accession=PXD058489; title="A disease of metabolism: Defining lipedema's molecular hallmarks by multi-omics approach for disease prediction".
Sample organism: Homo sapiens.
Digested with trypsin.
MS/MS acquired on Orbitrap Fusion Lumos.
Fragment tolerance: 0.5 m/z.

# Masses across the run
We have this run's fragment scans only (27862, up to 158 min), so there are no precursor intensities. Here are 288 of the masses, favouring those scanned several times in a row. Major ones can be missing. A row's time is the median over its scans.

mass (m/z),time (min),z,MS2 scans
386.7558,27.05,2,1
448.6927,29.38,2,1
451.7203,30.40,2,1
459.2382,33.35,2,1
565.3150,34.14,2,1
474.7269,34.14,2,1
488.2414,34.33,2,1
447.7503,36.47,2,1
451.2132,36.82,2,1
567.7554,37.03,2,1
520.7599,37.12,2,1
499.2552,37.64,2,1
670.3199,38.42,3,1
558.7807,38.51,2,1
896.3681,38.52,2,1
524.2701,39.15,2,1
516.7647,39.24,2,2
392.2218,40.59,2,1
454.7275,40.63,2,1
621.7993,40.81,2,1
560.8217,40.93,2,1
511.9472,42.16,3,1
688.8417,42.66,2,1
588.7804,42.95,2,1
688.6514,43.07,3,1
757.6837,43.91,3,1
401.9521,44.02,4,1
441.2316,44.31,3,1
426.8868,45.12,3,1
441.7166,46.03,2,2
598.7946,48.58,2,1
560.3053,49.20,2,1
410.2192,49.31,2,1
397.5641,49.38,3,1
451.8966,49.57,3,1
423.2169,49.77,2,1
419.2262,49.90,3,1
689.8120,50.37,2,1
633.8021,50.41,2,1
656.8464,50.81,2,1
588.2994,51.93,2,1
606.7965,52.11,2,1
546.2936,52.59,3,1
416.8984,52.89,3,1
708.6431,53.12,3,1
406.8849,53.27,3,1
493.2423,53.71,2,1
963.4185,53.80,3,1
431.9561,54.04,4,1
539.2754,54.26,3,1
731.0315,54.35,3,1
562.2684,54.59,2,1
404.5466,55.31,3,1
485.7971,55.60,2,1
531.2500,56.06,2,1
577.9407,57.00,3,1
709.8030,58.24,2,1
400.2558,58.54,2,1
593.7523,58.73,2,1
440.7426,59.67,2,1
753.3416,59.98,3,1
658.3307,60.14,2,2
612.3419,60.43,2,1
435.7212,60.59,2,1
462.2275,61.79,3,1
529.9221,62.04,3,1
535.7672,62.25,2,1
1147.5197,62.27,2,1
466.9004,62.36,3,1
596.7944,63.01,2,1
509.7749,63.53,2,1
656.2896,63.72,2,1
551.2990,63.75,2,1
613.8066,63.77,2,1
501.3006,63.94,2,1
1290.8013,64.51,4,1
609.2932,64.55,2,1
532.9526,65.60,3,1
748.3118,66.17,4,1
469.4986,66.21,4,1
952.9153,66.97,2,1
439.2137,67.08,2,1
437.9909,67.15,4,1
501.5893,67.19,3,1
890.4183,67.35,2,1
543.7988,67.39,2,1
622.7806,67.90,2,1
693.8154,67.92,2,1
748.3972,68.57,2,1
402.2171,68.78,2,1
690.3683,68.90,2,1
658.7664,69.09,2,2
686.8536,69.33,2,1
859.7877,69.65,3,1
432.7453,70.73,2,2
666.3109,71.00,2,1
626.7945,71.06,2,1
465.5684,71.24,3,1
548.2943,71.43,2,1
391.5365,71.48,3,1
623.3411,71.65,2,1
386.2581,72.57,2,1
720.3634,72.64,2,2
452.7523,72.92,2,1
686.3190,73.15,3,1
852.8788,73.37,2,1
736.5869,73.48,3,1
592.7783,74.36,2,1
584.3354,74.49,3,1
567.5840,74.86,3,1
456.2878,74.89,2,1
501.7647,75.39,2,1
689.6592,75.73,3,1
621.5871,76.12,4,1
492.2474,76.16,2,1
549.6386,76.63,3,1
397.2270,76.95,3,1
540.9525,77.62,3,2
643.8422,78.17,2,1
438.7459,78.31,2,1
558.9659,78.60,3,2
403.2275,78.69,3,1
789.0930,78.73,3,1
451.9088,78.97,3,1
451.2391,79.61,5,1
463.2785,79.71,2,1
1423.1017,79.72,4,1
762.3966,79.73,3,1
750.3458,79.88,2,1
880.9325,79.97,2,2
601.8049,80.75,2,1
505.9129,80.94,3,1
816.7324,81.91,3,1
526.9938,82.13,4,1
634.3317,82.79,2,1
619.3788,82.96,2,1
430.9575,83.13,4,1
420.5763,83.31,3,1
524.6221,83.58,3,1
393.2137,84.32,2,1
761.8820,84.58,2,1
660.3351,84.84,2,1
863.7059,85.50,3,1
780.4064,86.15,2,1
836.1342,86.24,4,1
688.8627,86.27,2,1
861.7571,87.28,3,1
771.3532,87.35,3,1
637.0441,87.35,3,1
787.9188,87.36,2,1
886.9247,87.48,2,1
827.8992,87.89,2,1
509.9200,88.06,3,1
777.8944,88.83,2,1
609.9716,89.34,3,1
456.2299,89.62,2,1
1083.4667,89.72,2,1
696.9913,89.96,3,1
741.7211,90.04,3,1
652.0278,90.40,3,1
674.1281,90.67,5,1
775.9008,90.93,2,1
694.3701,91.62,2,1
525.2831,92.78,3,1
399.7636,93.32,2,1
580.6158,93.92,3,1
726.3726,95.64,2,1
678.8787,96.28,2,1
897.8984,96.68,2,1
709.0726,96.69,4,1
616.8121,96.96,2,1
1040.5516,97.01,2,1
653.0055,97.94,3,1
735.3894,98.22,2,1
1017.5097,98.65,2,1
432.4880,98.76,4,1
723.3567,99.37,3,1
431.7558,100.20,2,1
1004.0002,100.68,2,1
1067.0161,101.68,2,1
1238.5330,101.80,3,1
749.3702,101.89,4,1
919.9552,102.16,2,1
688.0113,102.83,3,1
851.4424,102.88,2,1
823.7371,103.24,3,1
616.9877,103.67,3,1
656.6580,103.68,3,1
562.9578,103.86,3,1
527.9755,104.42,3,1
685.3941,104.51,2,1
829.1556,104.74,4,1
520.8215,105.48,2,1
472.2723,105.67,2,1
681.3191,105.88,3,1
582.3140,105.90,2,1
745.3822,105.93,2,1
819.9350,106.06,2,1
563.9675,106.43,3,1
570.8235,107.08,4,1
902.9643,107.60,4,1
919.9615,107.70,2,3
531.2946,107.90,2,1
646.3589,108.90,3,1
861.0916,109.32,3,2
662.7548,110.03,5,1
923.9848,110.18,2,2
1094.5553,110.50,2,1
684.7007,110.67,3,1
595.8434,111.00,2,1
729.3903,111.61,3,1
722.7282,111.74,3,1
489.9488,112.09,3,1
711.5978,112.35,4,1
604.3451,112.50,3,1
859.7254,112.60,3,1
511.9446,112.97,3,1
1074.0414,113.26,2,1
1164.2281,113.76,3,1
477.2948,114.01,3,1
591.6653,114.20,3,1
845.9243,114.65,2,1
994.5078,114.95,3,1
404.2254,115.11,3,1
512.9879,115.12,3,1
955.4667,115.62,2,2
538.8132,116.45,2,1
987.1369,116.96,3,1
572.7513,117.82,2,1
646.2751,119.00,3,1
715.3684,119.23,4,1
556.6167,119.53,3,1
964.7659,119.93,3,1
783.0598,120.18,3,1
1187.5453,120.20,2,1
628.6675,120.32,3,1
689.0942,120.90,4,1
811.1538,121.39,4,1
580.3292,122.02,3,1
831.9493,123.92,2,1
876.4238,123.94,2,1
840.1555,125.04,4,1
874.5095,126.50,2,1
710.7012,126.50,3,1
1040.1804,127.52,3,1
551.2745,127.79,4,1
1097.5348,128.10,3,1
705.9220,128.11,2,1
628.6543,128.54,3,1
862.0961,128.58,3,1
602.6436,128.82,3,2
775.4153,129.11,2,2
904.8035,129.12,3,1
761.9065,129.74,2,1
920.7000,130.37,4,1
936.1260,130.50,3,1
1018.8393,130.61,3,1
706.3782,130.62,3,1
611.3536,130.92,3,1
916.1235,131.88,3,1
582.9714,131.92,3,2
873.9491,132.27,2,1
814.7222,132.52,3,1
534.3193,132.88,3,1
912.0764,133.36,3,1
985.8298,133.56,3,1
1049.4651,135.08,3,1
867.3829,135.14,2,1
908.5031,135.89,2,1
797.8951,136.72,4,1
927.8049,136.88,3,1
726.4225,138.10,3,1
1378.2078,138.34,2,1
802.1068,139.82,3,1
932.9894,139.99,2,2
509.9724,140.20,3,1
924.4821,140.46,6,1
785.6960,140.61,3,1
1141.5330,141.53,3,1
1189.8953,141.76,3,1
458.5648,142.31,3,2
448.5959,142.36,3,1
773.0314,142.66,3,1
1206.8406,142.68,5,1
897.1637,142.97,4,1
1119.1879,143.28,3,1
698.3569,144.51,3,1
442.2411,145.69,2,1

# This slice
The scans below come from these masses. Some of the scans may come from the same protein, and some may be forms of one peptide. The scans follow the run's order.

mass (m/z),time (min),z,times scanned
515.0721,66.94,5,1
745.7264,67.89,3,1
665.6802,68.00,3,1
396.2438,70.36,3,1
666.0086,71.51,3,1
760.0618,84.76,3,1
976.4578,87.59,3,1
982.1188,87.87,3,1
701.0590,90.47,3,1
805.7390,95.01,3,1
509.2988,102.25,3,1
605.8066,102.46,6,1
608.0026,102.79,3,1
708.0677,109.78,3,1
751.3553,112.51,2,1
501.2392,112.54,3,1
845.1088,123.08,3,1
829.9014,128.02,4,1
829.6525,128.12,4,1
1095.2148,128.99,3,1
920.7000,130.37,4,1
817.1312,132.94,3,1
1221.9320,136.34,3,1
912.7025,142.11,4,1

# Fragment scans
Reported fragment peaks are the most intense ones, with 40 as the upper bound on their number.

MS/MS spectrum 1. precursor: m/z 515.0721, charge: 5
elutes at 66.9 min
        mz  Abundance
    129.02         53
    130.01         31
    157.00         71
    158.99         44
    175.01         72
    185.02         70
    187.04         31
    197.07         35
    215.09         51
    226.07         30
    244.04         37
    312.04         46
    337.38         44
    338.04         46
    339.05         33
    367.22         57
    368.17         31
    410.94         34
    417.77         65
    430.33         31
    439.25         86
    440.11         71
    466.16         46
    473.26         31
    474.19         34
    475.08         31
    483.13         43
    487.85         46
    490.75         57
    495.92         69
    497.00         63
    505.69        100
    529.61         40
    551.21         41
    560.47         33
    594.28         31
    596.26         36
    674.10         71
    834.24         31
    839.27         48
Interpreted peaks: no ion series assigned
First choice: no reliable match

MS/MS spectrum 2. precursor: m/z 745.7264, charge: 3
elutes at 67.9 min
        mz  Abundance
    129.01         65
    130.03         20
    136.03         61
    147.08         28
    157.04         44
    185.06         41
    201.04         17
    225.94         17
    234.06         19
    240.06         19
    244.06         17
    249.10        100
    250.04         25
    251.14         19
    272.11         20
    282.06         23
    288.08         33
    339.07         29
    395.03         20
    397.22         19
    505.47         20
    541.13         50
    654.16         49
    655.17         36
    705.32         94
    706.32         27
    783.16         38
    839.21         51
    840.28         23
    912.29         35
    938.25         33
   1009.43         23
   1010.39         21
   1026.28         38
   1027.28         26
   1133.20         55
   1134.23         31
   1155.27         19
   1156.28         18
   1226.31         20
Interpreted peaks: y1 (147.08) | y3 (397.22) | y5 (541.13) | y6 (654.16) | y7 (783.16) | y8 (912.29) | y9 (1026.28) | y10 (1155.27) | y11 (1226.31) | b2 (185.06) | b3 (272.11) | b4²⁺ (201.04) | b9 (839.21) | b10 (938.25) | b11 (1009.43) | b11²⁺ (505.47) | y1-H2O (129.01) | a2 (157.04) | a3 (244.06) | b9 M+1 (840.28) | y9 M+1 (1027.28)
First choice: LASEAKPAAVAAENEEIGSHIK
Conf.: confident, 99%
From: Talin-1 (TLN1, Q9Y490)

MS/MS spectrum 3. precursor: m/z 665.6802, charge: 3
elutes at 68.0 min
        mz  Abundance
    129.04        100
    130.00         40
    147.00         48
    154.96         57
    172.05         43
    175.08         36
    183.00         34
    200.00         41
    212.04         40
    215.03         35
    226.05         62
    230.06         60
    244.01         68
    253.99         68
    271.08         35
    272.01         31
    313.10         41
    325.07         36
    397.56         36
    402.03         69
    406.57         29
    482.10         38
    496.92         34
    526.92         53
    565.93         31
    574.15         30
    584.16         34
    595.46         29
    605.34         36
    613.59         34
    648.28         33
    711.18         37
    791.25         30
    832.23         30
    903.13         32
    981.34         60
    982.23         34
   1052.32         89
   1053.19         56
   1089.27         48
Interpreted peaks: y1 (147.00) | y2 (244.01) | y6 (574.15) | y10 (981.34) | y11 (1052.32) | y11²⁺ (526.92) | b2 (200.00) | b3 (271.08) | y2-H2O (226.05) | b3-NH3 (253.99) | b7-NH3 (584.16) | b9-H2O²⁺ (406.57) | a2 (172.05) | b6-H2O or y10-H2O²⁺ (482.10) | y7 or b15²⁺ (711.18) | y10 M+1 (982.23) | y11 M+1 (1053.19)
First choice: QAAASATQTIAAAQHAASTPK
Conf.: probable, 90%
From: Talin-1 (TLN1, Q9Y490)

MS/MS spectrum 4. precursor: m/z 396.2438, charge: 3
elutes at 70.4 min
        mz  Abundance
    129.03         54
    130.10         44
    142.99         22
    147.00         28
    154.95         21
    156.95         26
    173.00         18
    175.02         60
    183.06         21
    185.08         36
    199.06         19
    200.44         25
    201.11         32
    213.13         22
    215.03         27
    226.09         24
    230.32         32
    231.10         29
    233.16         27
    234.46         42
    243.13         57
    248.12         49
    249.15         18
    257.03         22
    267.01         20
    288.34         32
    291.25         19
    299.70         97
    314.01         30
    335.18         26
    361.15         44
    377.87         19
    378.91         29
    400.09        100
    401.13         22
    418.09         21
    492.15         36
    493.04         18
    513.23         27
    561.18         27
Interpreted peaks: y1 (147.00) | y2 (248.12) | y3 (361.15) | y5 (561.18) | b2²⁺ (142.99) | b3 (400.09) | b4 (513.23) | a1 or y1-H2O (129.03) | b4²⁺ or a2 (257.03) | b3 M+1 (401.13)
First choice: RKDILAELTK
Conf.: confident, 99%
From: E3 ubiquitin-protein ligase RNF123 (RNF123, Q5XPI4)

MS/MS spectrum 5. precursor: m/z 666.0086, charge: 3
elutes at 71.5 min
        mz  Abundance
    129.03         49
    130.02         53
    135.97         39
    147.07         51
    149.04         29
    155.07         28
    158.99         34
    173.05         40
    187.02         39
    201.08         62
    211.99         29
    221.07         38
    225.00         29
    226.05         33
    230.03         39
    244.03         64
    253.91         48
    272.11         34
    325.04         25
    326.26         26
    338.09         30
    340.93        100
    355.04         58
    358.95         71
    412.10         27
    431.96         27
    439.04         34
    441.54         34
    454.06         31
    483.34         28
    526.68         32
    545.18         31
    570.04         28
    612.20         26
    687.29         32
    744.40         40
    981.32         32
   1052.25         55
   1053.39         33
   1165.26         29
Against scan 3, this peptide measures about 0.99 Da heavier. Recurring here: that scan's y1, y10, y11 and y11²⁺.
Interpreted peaks: y1 (147.07) | y4 (431.96) | y10 (981.32) | y11 (1052.25) | y11²⁺ (526.68) | y12 (1165.26) | b2 (201.08) | b3 (272.11) | y1-H2O (129.03) | y2-H2O (226.05) | b4-H2O (325.04) | b4-NH3 (326.26) | b5-H2O (412.10) | a2 (173.05) | y2 or a3 (244.03) | y11 M+1 (1053.39)
First choice: Q[+0.9840]AAASATQTIAAAQHAASTPK
Conf.: probable, 90%
From: Talin-1 (TLN1, Q9Y490)

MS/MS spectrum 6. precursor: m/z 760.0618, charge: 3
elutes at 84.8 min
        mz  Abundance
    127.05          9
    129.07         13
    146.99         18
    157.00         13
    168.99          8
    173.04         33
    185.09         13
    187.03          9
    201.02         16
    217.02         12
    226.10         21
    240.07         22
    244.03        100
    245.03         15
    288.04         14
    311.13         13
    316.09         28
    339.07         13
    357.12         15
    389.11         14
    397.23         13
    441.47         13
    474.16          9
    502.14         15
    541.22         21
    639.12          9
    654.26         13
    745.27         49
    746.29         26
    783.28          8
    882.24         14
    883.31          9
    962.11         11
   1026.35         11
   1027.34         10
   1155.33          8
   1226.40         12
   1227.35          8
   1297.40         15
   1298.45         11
Interpreted peaks: y1 (146.99) | y3 (397.23) | y5 (541.22) | y6 (654.26) | y7 (783.28) | y9 (1026.35) | y10 (1155.33) | y11 (1226.40) | y12 (1297.40) | b1 (157.00) | a1 or y1-H2O (129.07) | y17²⁺ or b9 (882.24) | y11 M+1 (1227.35) | y12 M+1 (1298.45)
First choice: [+43.0058]-LASEAKPAAVAAENEEIGSHIK
Conf.: possible, 45%
Competing matches: LASEAK[+43.0058]PAAVAAENEEIGSHIK - unlikely, 20%; something else - unlikely, 35%
From: Talin-1 (TLN1, Q9Y490), if the peptide is right

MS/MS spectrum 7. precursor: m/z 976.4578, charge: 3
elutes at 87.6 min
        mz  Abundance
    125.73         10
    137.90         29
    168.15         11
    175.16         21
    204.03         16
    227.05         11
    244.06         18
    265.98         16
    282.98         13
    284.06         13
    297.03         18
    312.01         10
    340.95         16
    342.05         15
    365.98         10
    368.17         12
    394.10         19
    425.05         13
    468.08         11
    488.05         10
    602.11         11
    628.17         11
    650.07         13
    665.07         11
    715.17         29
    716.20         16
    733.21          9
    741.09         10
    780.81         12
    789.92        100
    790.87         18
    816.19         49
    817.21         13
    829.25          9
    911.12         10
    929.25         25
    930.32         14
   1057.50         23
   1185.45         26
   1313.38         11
Interpreted peaks: y1 (175.16) | y2 (312.01) | y5 (628.17) | y6 (715.17) | y7 (816.19) | y8 (929.25) | y9 (1057.50) | y10 (1185.45) | y14²⁺ (789.92) | y3-H2O (425.05) | y14-H2O²⁺ (780.81) | b9-H2O (829.25) | y11 or y24²⁺ (1313.38) | y6 M+1 (716.20) | y7 M+1 (817.21) | y8 M+1 (930.32)
First choice: SGASGPENFQVGSMPPAQQQITSGQMHR
Conf.: probable, 90%
From: Talin-1 (TLN1, Q9Y490)

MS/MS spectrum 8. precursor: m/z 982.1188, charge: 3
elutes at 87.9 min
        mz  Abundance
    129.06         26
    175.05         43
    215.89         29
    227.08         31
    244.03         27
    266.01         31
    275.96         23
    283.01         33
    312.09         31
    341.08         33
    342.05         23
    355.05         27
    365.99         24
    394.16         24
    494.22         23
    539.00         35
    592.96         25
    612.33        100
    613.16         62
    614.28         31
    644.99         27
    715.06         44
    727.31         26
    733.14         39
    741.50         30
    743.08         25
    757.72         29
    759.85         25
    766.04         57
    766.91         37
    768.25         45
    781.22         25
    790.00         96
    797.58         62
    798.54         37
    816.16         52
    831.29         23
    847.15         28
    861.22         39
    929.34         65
Interpreted peaks: y1 (175.05) | y2 (312.09) | y6 (715.06) | y7 (816.16) | y8 (929.34) | y14²⁺ (790.00) | b3 (215.89) | b9 (847.15)
First choice: SGASGPENFQVGSM[+15.9949]PPAQQQITSGQMHR at M+1
Conf.: possible, 45%
Competing matches: SGASGPEN[+0.9840]FQVGSM[+15.9949]PPAQQQITSGQMHR - unlikely, 30%; SGASGPENFQ[+0.9840]VGSM[+15.9949]PPAQQQITSGQMHR - unlikely, 10%; something else - unlikely, 15%
From: Talin-1 (TLN1, Q9Y490)

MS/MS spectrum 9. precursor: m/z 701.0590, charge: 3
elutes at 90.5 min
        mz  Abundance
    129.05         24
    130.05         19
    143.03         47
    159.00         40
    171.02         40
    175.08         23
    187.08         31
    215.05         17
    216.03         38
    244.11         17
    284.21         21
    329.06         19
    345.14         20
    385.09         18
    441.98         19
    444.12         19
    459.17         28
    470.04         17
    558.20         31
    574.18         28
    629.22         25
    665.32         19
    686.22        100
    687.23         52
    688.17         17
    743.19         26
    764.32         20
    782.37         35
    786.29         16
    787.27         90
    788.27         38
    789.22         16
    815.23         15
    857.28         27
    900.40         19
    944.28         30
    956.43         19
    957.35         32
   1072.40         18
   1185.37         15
Interpreted peaks: y1 (175.08) | y3 (345.14) | y4 (459.17) | y5 (558.20) | y6 (629.22) | y7 (686.22) | y8 (787.27) | y9 (900.40) | y10 (957.35) | b2 (171.02) | b3 (284.21) | b4 (385.09) | b8 (786.29) | b9 (857.28) | b10 (956.43) | a2 (143.03) | y7 M+1 (687.23) | y8 M+1 (788.27)
First choice: AVLTGTKDAVSTGLTGAVNVAR
Conf.: confident, 99%
From: Perilipin-4 (PLIN4, Q96Q06)

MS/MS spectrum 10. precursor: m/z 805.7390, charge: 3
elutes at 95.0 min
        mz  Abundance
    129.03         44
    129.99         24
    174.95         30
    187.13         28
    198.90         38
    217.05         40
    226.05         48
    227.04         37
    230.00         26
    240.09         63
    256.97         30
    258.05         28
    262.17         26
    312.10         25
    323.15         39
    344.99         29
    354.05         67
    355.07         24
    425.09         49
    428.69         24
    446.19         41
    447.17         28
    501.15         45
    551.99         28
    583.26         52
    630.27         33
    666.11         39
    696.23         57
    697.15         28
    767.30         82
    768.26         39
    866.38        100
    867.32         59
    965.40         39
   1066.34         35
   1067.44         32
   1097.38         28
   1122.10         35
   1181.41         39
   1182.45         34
Interpreted peaks: y1 (174.95) | y2 (262.17) | y4 (446.19) | y5 (583.26) | y6 (696.23) | y7 (767.30) | y8 (866.38) | y9 (965.40) | y10 (1066.34) | y11 (1181.41) | b2 (256.97) | b5-H2O (551.99) | b13-H2O²⁺ or b7-H2O (666.11) | y6 M+1 (697.15) | y7 M+1 (768.26) | y8 M+1 (867.32) | y11 M+1 (1182.45)
First choice: QQNAQGGFSSTQDTVVALHALSR
Conf.: confident, 99%
From: Pregnancy zone protein (PZP, P20742)

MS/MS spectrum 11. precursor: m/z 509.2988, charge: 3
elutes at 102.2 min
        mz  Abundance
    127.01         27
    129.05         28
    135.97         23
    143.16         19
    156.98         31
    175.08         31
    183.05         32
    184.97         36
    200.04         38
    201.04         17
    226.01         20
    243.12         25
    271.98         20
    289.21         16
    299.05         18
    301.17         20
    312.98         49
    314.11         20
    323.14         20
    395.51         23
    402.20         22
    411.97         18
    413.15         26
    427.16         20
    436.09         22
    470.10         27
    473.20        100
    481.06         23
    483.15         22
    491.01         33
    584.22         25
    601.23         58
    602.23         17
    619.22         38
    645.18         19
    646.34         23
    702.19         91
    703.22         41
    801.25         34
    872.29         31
Interpreted peaks: y1 (175.08) | y2 (289.21) | y3 (402.20) | y4 (473.20) | y5 (601.23) | y5²⁺ (301.17) | y6 (702.19) | y7 (801.25) | y8 (872.29) | b2 (184.97) | b3 (312.98) | b4 (411.97) | b5 (483.15) | b8²⁺ (413.15) | b12²⁺ (619.22) | y2-NH3 (271.98) | y5-NH3 (584.22) | a2 or y1-H2O (156.98) | y5 M+1 (602.23) | y6 M+1 (703.22)
First choice: LAQVAK[+43.0058]AVTQALNR
Conf.: probable, 90%
From: Talin-1 (TLN1, Q9Y490)

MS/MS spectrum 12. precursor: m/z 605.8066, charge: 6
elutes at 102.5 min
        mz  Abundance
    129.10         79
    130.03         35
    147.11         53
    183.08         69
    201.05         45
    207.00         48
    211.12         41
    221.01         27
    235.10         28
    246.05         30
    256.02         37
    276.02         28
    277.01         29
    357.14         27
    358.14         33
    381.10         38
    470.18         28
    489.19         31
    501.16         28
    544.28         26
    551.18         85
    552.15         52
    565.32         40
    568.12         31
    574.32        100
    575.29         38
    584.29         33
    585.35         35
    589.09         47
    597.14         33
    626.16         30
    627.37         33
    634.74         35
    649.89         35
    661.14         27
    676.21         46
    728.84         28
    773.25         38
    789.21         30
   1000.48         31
Interpreted peaks: y1 (147.11) | y2 (246.05) | y4 (489.19) | y5 (626.16) | y6 (773.25) | y8 (1000.48) | y8²⁺ (501.16) | y18³⁺ (728.84) | b3 (357.14) | b4 (470.18) | b5 (584.29) | y1-H2O (129.10) | a2 (201.05)
First choice: LDKLNNQSFGTDLPLVDHQVEEHNIFHNEVK
Conf.: probable, 90%
From: Periplakin (PPL, O60437)

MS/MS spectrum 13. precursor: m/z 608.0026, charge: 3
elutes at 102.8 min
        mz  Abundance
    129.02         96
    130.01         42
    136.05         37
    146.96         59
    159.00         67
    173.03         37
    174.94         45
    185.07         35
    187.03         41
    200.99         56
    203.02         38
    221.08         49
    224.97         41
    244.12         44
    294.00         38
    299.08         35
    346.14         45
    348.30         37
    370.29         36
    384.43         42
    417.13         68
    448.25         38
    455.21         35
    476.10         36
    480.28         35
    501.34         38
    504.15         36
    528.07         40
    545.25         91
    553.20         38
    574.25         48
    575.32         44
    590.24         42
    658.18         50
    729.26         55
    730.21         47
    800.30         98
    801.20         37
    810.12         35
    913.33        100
Interpreted peaks: y1 (174.94) | y3 (346.14) | y4 (417.13) | y5 (545.25) | y6 (658.18) | y7 (729.26) | y8 (800.30) | y9 (913.33) | b2 (187.03) | b4²⁺ (244.12) | b8²⁺ (455.21) | a2 (159.00) | y8 M+1 (801.20)
First choice: VSEK[+43.0058]VSHVLAALQAGNR
Conf.: likely, 70%
Competing matches: [+43.0058]-VSEKVSHVLAALQAGNR - unlikely, 20%
From: Talin-1 (TLN1, Q9Y490)

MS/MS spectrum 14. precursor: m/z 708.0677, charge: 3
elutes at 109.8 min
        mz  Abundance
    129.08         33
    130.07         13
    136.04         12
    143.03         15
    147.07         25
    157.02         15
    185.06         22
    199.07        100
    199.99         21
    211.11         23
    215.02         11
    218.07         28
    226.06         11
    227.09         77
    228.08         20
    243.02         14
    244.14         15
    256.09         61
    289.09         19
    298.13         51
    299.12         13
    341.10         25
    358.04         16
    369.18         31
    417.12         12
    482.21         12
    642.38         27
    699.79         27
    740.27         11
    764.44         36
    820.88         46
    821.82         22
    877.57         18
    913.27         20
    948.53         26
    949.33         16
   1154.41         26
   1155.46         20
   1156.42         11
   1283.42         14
Interpreted peaks: y1 (147.07) | y2 (218.07) | y3 (289.09) | y4 (417.12) | y13²⁺ (642.38) | y14²⁺ (699.79) | y15²⁺ (764.44) | y16²⁺ (820.88) | y17²⁺ (877.57) | y18²⁺ (913.27) | y19²⁺ (948.53) | b2 (227.09) | b3 (298.13) | b4 (369.18) | b4²⁺ (185.06) | b5 (482.21) | y1-H2O (129.08) | a2 (199.07) | b15²⁺ or y7 (740.27)
First choice: LLAALLEDEGGSGRPLLQAAK
Conf.: confident, 99%
From: Talin-1 (TLN1, Q9Y490)

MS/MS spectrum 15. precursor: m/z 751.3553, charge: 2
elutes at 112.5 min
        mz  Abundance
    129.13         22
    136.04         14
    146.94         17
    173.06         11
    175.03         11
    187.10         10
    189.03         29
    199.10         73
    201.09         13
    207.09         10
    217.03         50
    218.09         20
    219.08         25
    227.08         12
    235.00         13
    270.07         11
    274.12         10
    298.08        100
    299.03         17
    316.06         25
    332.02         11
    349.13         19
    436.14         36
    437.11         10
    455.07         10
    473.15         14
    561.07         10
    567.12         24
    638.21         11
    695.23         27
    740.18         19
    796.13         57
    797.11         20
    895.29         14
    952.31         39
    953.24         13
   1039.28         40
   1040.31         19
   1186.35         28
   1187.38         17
Interpreted peaks: y1 (146.94) | y3 (349.13) | y4 (436.14) | y5 (567.12) | y6 (638.21) | y7 (695.23) | y8 (796.13) | y9 (895.29) | y10 (952.31) | y11 (1039.28) | y12 (1186.35) | b2 (217.03) | b3 (316.06) | y3-NH3 (332.02) | b3-H2O (298.08) | a2 (189.03) | y4 M+1 (437.11) | y8 M+1 (797.11) | y10 M+1 (953.24) | y11 M+1 (1040.31) | y12 M+1 (1187.38)
First choice: DTVFSGVTGAMSMAK
Conf.: confident, 99%
From: Perilipin-4 (PLIN4, Q96Q06)

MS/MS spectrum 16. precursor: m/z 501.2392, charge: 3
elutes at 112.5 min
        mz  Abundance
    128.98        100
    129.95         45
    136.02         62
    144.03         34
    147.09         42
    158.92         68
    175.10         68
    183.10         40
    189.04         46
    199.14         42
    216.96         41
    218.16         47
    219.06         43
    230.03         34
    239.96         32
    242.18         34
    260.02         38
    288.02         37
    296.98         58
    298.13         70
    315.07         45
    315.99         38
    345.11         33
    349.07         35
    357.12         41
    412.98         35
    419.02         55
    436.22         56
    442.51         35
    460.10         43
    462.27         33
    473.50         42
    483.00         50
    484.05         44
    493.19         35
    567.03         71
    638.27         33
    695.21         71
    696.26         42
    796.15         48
The same neutral mass as scan 15, at another charge and at about the same time. Shared peaks include scan 15's b2, y1, y3, y4, y5, y6, y7 and y8.
Interpreted peaks: y1 (147.09) | y2 (218.16) | y3 (349.07) | y4 (436.22) | y5 (567.03) | y6 (638.27) | y7 (695.21) | y8 (796.15) | b2 (216.96) | y1-H2O (128.98) | a2 (189.04) | a3 (288.02) | y7 M+1 (696.26)
First choice: DTVFSGVTGAMSMAK
Conf.: confident, 99%
From: Perilipin-4 (PLIN4, Q96Q06)

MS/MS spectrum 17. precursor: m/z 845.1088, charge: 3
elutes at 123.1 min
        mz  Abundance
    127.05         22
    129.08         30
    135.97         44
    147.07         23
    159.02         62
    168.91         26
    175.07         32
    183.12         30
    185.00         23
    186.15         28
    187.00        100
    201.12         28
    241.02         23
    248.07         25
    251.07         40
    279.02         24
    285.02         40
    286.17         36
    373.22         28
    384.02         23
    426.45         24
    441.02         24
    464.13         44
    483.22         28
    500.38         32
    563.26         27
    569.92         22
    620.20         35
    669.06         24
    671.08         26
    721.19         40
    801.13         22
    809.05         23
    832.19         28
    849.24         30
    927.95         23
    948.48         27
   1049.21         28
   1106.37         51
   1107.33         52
Interpreted peaks: no ion series assigned
First choice: unknown

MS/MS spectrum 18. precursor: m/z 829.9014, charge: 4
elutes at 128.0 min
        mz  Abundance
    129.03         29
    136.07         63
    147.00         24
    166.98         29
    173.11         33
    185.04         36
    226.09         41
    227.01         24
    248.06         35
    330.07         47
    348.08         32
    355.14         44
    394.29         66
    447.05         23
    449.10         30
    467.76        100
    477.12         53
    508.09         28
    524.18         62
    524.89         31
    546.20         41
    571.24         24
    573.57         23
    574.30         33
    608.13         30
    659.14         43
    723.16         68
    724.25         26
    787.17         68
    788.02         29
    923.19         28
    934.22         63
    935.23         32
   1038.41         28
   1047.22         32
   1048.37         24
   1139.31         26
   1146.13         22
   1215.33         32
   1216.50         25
Interpreted peaks: y1 (147.00) | y2 (248.06) | y4 (508.09) | y6 (723.16) | y8 (923.19) | y9 (1038.41) | y10 (1139.31) | b4 (447.05) | b5 (546.20) | b6 (659.14) | b6²⁺ (330.07) | b7 (787.17) | b7²⁺ (394.29) | b8 (934.22) | b8²⁺ (467.76) | b9 (1047.22) | b9²⁺ (524.18) | b10²⁺ (573.57) | y1-H2O (129.03) | a2 (166.98) | immonium Y (136.07) | y6 M+1 (724.25) | b7 M+1 (788.02) | b8 M+1 (935.23) | b9 M+1 (1048.37)
First choice: GHDHVLQFLVSIPSYEPQETDSLSQMETK at M+1
Conf.: probable, 90%
From: Periplakin (PPL, O60437)

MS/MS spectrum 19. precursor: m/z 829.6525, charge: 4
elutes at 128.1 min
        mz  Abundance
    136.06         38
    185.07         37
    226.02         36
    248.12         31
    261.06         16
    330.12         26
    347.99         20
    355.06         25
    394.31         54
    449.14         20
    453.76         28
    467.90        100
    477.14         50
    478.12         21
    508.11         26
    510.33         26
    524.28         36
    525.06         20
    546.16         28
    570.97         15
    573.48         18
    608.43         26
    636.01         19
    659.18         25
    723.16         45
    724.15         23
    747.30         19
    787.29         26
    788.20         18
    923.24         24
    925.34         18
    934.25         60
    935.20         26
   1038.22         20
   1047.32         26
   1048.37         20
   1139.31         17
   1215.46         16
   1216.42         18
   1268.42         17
Interpreted peaks: y2 (248.12) | y4 (508.11) | y6 (723.16) | y8 (923.24) | y9 (1038.22) | y10 (1139.31) | y11 (1268.42) | y13²⁺ (747.30) | b5 (546.16) | b6 (659.18) | b6²⁺ (330.12) | b7 (787.29) | b7²⁺ (394.31) | b8 (934.25) | b8²⁺ (467.90) | b9 (1047.32) | b9²⁺ (524.28) | b11-H2O (1215.46) | b11-NH3 (1216.42) | b16³⁺ or b11-H2O²⁺ (608.43) | immonium Y (136.06) | y6 M+1 (724.15) | b8 M+1 (935.20) | b9 M+1 (1048.37)
First choice: GHDHVLQFLVSIPSYEPQETDSLSQMETK
Conf.: confident, 99%
From: Periplakin (PPL, O60437)

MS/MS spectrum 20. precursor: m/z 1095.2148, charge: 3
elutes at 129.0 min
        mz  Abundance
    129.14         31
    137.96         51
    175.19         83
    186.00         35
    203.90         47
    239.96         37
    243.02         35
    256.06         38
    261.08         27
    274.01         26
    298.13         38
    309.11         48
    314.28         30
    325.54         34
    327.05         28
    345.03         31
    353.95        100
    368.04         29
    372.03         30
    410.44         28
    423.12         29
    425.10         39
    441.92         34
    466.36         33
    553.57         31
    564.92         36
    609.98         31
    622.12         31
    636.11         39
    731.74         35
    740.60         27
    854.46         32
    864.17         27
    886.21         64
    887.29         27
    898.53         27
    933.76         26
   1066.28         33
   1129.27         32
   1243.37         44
Interpreted peaks: y1 (175.19) | y3 (423.12) | y5²⁺ (298.13) | y8 (886.21) | y10 (1129.27) | b4 (441.92) | y8 M+1 (887.29)
First choice: QQNAQGGFSSTQDTVVALHALSRYGAATFTR at M+1
Conf.: possible, 60%
Competing matches: something else - possible, 40%
From: Pregnancy zone protein (PZP, P20742), if the peptide is right

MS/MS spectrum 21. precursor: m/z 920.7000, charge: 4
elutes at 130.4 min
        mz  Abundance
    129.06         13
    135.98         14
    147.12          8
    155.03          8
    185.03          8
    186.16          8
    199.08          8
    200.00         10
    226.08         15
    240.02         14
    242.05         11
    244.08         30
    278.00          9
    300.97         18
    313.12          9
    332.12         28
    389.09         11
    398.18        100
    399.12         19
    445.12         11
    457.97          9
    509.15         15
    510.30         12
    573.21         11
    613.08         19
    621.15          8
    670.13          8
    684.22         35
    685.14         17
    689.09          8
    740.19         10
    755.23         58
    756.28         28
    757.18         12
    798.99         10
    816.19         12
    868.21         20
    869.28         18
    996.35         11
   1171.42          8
Interpreted peaks: y1 (147.12) | y2 (244.08) | y3 (300.97) | y4 (398.18) | y6 (613.08) | y7 (684.22) | y8 (755.23) | y9 (868.21) | y10 (996.35) | b2 (185.03) | b3 (332.12) | b4 (445.12) | b5 (573.21) | b7 (816.19) | y2-H2O (226.08) | y5-NH3 (509.15) | b6-NH3 (670.13) | y4 M+1 (399.12) | y7 M+1 (685.14) | y8 M+1 (756.28)
First choice: LAM[+15.9949]LQNELEGLGDIFHPM[+15.9949]NAEEQAQLAASQPGPK
Conf.: probable, 90%
From: Perilipin-4 (PLIN4, Q96Q06)

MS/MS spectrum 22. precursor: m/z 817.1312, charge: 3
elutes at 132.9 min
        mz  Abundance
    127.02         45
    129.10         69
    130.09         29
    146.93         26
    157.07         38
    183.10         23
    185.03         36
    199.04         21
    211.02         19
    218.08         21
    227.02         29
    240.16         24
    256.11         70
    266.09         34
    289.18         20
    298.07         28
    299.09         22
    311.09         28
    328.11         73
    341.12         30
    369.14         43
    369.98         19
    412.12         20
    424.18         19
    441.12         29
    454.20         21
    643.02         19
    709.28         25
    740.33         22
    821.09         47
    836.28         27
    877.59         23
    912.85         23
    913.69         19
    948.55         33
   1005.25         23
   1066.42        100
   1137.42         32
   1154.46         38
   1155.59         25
Against scan 14, the neutral mass is about 327.19 Da heavier. Shared peaks include that scan's y1, y2, y3, y16²⁺, y17²⁺, y18²⁺ and y19²⁺.
Interpreted peaks: y1 (146.93) | y2 (218.08) | y3 (289.18) | y7 (740.33) | y12 (1154.46) | y16²⁺ (821.09) | y17²⁺ (877.59) | y18²⁺ (912.85) | y19²⁺ (948.55) | y20²⁺ (1005.25) | b2 (157.07) | b3 (328.11) | b4 (441.12) | b3-NH3 (311.09) | b4-NH3 (424.18) | a2 or y1-H2O (129.10) | y12 M+1 (1155.59)
First choice: GVK[+43.0058]LLAALLEDEGGSGRPLLQAAK
Conf.: probable, 90%
From: Talin-1 (TLN1, Q9Y490)

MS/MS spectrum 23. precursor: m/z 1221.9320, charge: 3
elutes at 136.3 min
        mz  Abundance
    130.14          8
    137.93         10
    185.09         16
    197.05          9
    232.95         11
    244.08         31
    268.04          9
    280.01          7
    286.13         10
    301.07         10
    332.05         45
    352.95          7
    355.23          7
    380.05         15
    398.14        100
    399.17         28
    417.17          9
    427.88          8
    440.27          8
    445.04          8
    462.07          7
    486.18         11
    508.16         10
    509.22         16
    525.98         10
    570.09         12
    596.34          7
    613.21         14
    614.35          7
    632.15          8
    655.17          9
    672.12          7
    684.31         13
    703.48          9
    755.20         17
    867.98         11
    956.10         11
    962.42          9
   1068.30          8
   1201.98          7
Compared with scan 21, the neutral mass is about 16.00 Da lighter. The peaks in common include that scan's b3, b4, y2, y3, y4, y6, y7 and y8.
Interpreted peaks: y2 (244.08) | y3 (301.07) | y4 (398.14) | y6 (613.21) | y7 (684.31) | y8 (755.20) | b2 (185.09) | b3 (332.05) | b4 (445.04) | y4-H2O (380.05) | y5-H2O (508.16) | y5-NH3 (509.22) | y6-NH3 (596.34) | a4 (417.17) | y4 M+1 (399.17) | y6 M+1 (614.35)
First choice: LAM[+15.9949]LQNELEGLGDIFHPMNAEEQAQLAASQPGPK
Conf.: probable, 85%
Competing matches: LAMLQNELEGLGDIFHPM[+15.9949]NAEEQAQLAASQPGPK - unlikely, 5%
From: Perilipin-4 (PLIN4, Q96Q06)

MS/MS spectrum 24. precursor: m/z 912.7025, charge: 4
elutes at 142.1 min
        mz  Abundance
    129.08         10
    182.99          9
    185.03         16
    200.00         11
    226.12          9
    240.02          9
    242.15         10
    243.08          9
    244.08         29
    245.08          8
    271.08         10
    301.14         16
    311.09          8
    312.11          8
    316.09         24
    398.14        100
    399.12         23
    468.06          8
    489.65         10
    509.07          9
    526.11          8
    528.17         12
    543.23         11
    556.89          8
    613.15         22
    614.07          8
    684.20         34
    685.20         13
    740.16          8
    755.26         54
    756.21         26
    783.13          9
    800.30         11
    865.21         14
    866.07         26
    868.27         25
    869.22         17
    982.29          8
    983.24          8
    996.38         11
Relative to scan 23, the neutral mass is about 15.99 Da lighter. Recurring here: that scan's b2, y2, y3, y4, y6, y7 and y8. Moved by the same mass: scan 23's b3 to 316.09.
Interpreted peaks: y2 (244.08) | y3 (301.14) | y4 (398.14) | y5 (526.11) | y6 (613.15) | y7 (684.20) | y8 (755.26) | y9 (868.27) | y10 (996.38) | b2 (185.03) | b3 (316.09) | b7 (800.30) | y1-H2O (129.08) | y2-H2O (226.12) | y4 M+1 (399.12) | y6 M+1 (614.07) | y7 M+1 (685.20) | y8 M+1 (756.21) | y9 M+1 (869.22)
First choice: LAMLQNELEGLGDIFHPMNAEEQAQLAASQPGPK
Conf.: probable, 90%
From: Perilipin-4 (PLIN4, Q96Q06)

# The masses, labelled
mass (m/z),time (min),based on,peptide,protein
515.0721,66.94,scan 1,unassigned,-
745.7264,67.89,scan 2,LASEAKPAAVAAENEEIGSHIK,TLN1
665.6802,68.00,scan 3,QAAASATQTIAAAQHAASTPK,TLN1
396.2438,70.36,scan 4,RKDILAELTK,RNF123
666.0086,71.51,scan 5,Q[+0.9840]AAASATQTIAAAQHAASTPK,TLN1
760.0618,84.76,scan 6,[+43.0058]-LASEAKPAAVAAENEEIGSHIK (only a guess),"TLN1, if the peptide is right"
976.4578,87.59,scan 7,SGASGPENFQVGSMPPAQQQITSGQMHR,TLN1
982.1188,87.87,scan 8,SGASGPENFQVGSM[+15.9949]PPAQQQITSGQMHR at M+1 (modification uncertain),TLN1
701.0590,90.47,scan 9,AVLTGTKDAVSTGLTGAVNVAR,PLIN4
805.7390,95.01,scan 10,QQNAQGGFSSTQDTVVALHALSR,PZP
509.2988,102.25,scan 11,LAQVAK[+43.0058]AVTQALNR,TLN1
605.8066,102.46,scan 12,LDKLNNQSFGTDLPLVDHQVEEHNIFHNEVK,PPL
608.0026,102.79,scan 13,VSEK[+43.0058]VSHVLAALQAGNR (site uncertain),TLN1
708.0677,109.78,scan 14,LLAALLEDEGGSGRPLLQAAK,TLN1
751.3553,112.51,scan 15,DTVFSGVTGAMSMAK,PLIN4
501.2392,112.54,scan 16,DTVFSGVTGAMSMAK,PLIN4
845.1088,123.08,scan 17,unassigned,-
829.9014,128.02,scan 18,GHDHVLQFLVSIPSYEPQETDSLSQMETK at M+1,PPL
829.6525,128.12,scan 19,GHDHVLQFLVSIPSYEPQETDSLSQMETK,PPL
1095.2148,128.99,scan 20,QQNAQGGFSSTQDTVVALHALSRYGAATFTR at M+1 (uncertain),"PZP, if the peptide is right"
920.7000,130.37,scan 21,LAM[+15.9949]LQNELEGLGDIFHPM[+15.9949]NAEEQAQLAASQPGPK,PLIN4
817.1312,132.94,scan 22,GVK[+43.0058]LLAALLEDEGGSGRPLLQAAK,TLN1
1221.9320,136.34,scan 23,LAM[+15.9949]LQNELEGLGDIFHPMNAEEQAQLAASQPGPK (site uncertain),PLIN4
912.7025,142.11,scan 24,LAMLQNELEGLGDIFHPMNAEEQAQLAASQPGPK,PLIN4

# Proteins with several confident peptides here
- Scans 2, 3, 5, 7, 8, 11, 13, 14 and 22: 7 peptides of Talin-1 (TLN1, Q9Y490). These scans cover residues 455-482, 590-613, 923-943, 1185-1198, 1896-1917 and 1957-1973 of its 2541 residues. Scan 6 may belong here too.
- Scans 9, 15, 16, 21, 23 and 24: 3 peptides of Perilipin-4 (PLIN4, Q96Q06). These scans cover residues 229-250, 995-1009 and 1149-1182 of its 1371 residues.
- Scans 12, 18 and 19: 2 peptides of Periplakin (PPL, O60437). These scans cover residues 146-176 and 738-766 of its 1756 residues.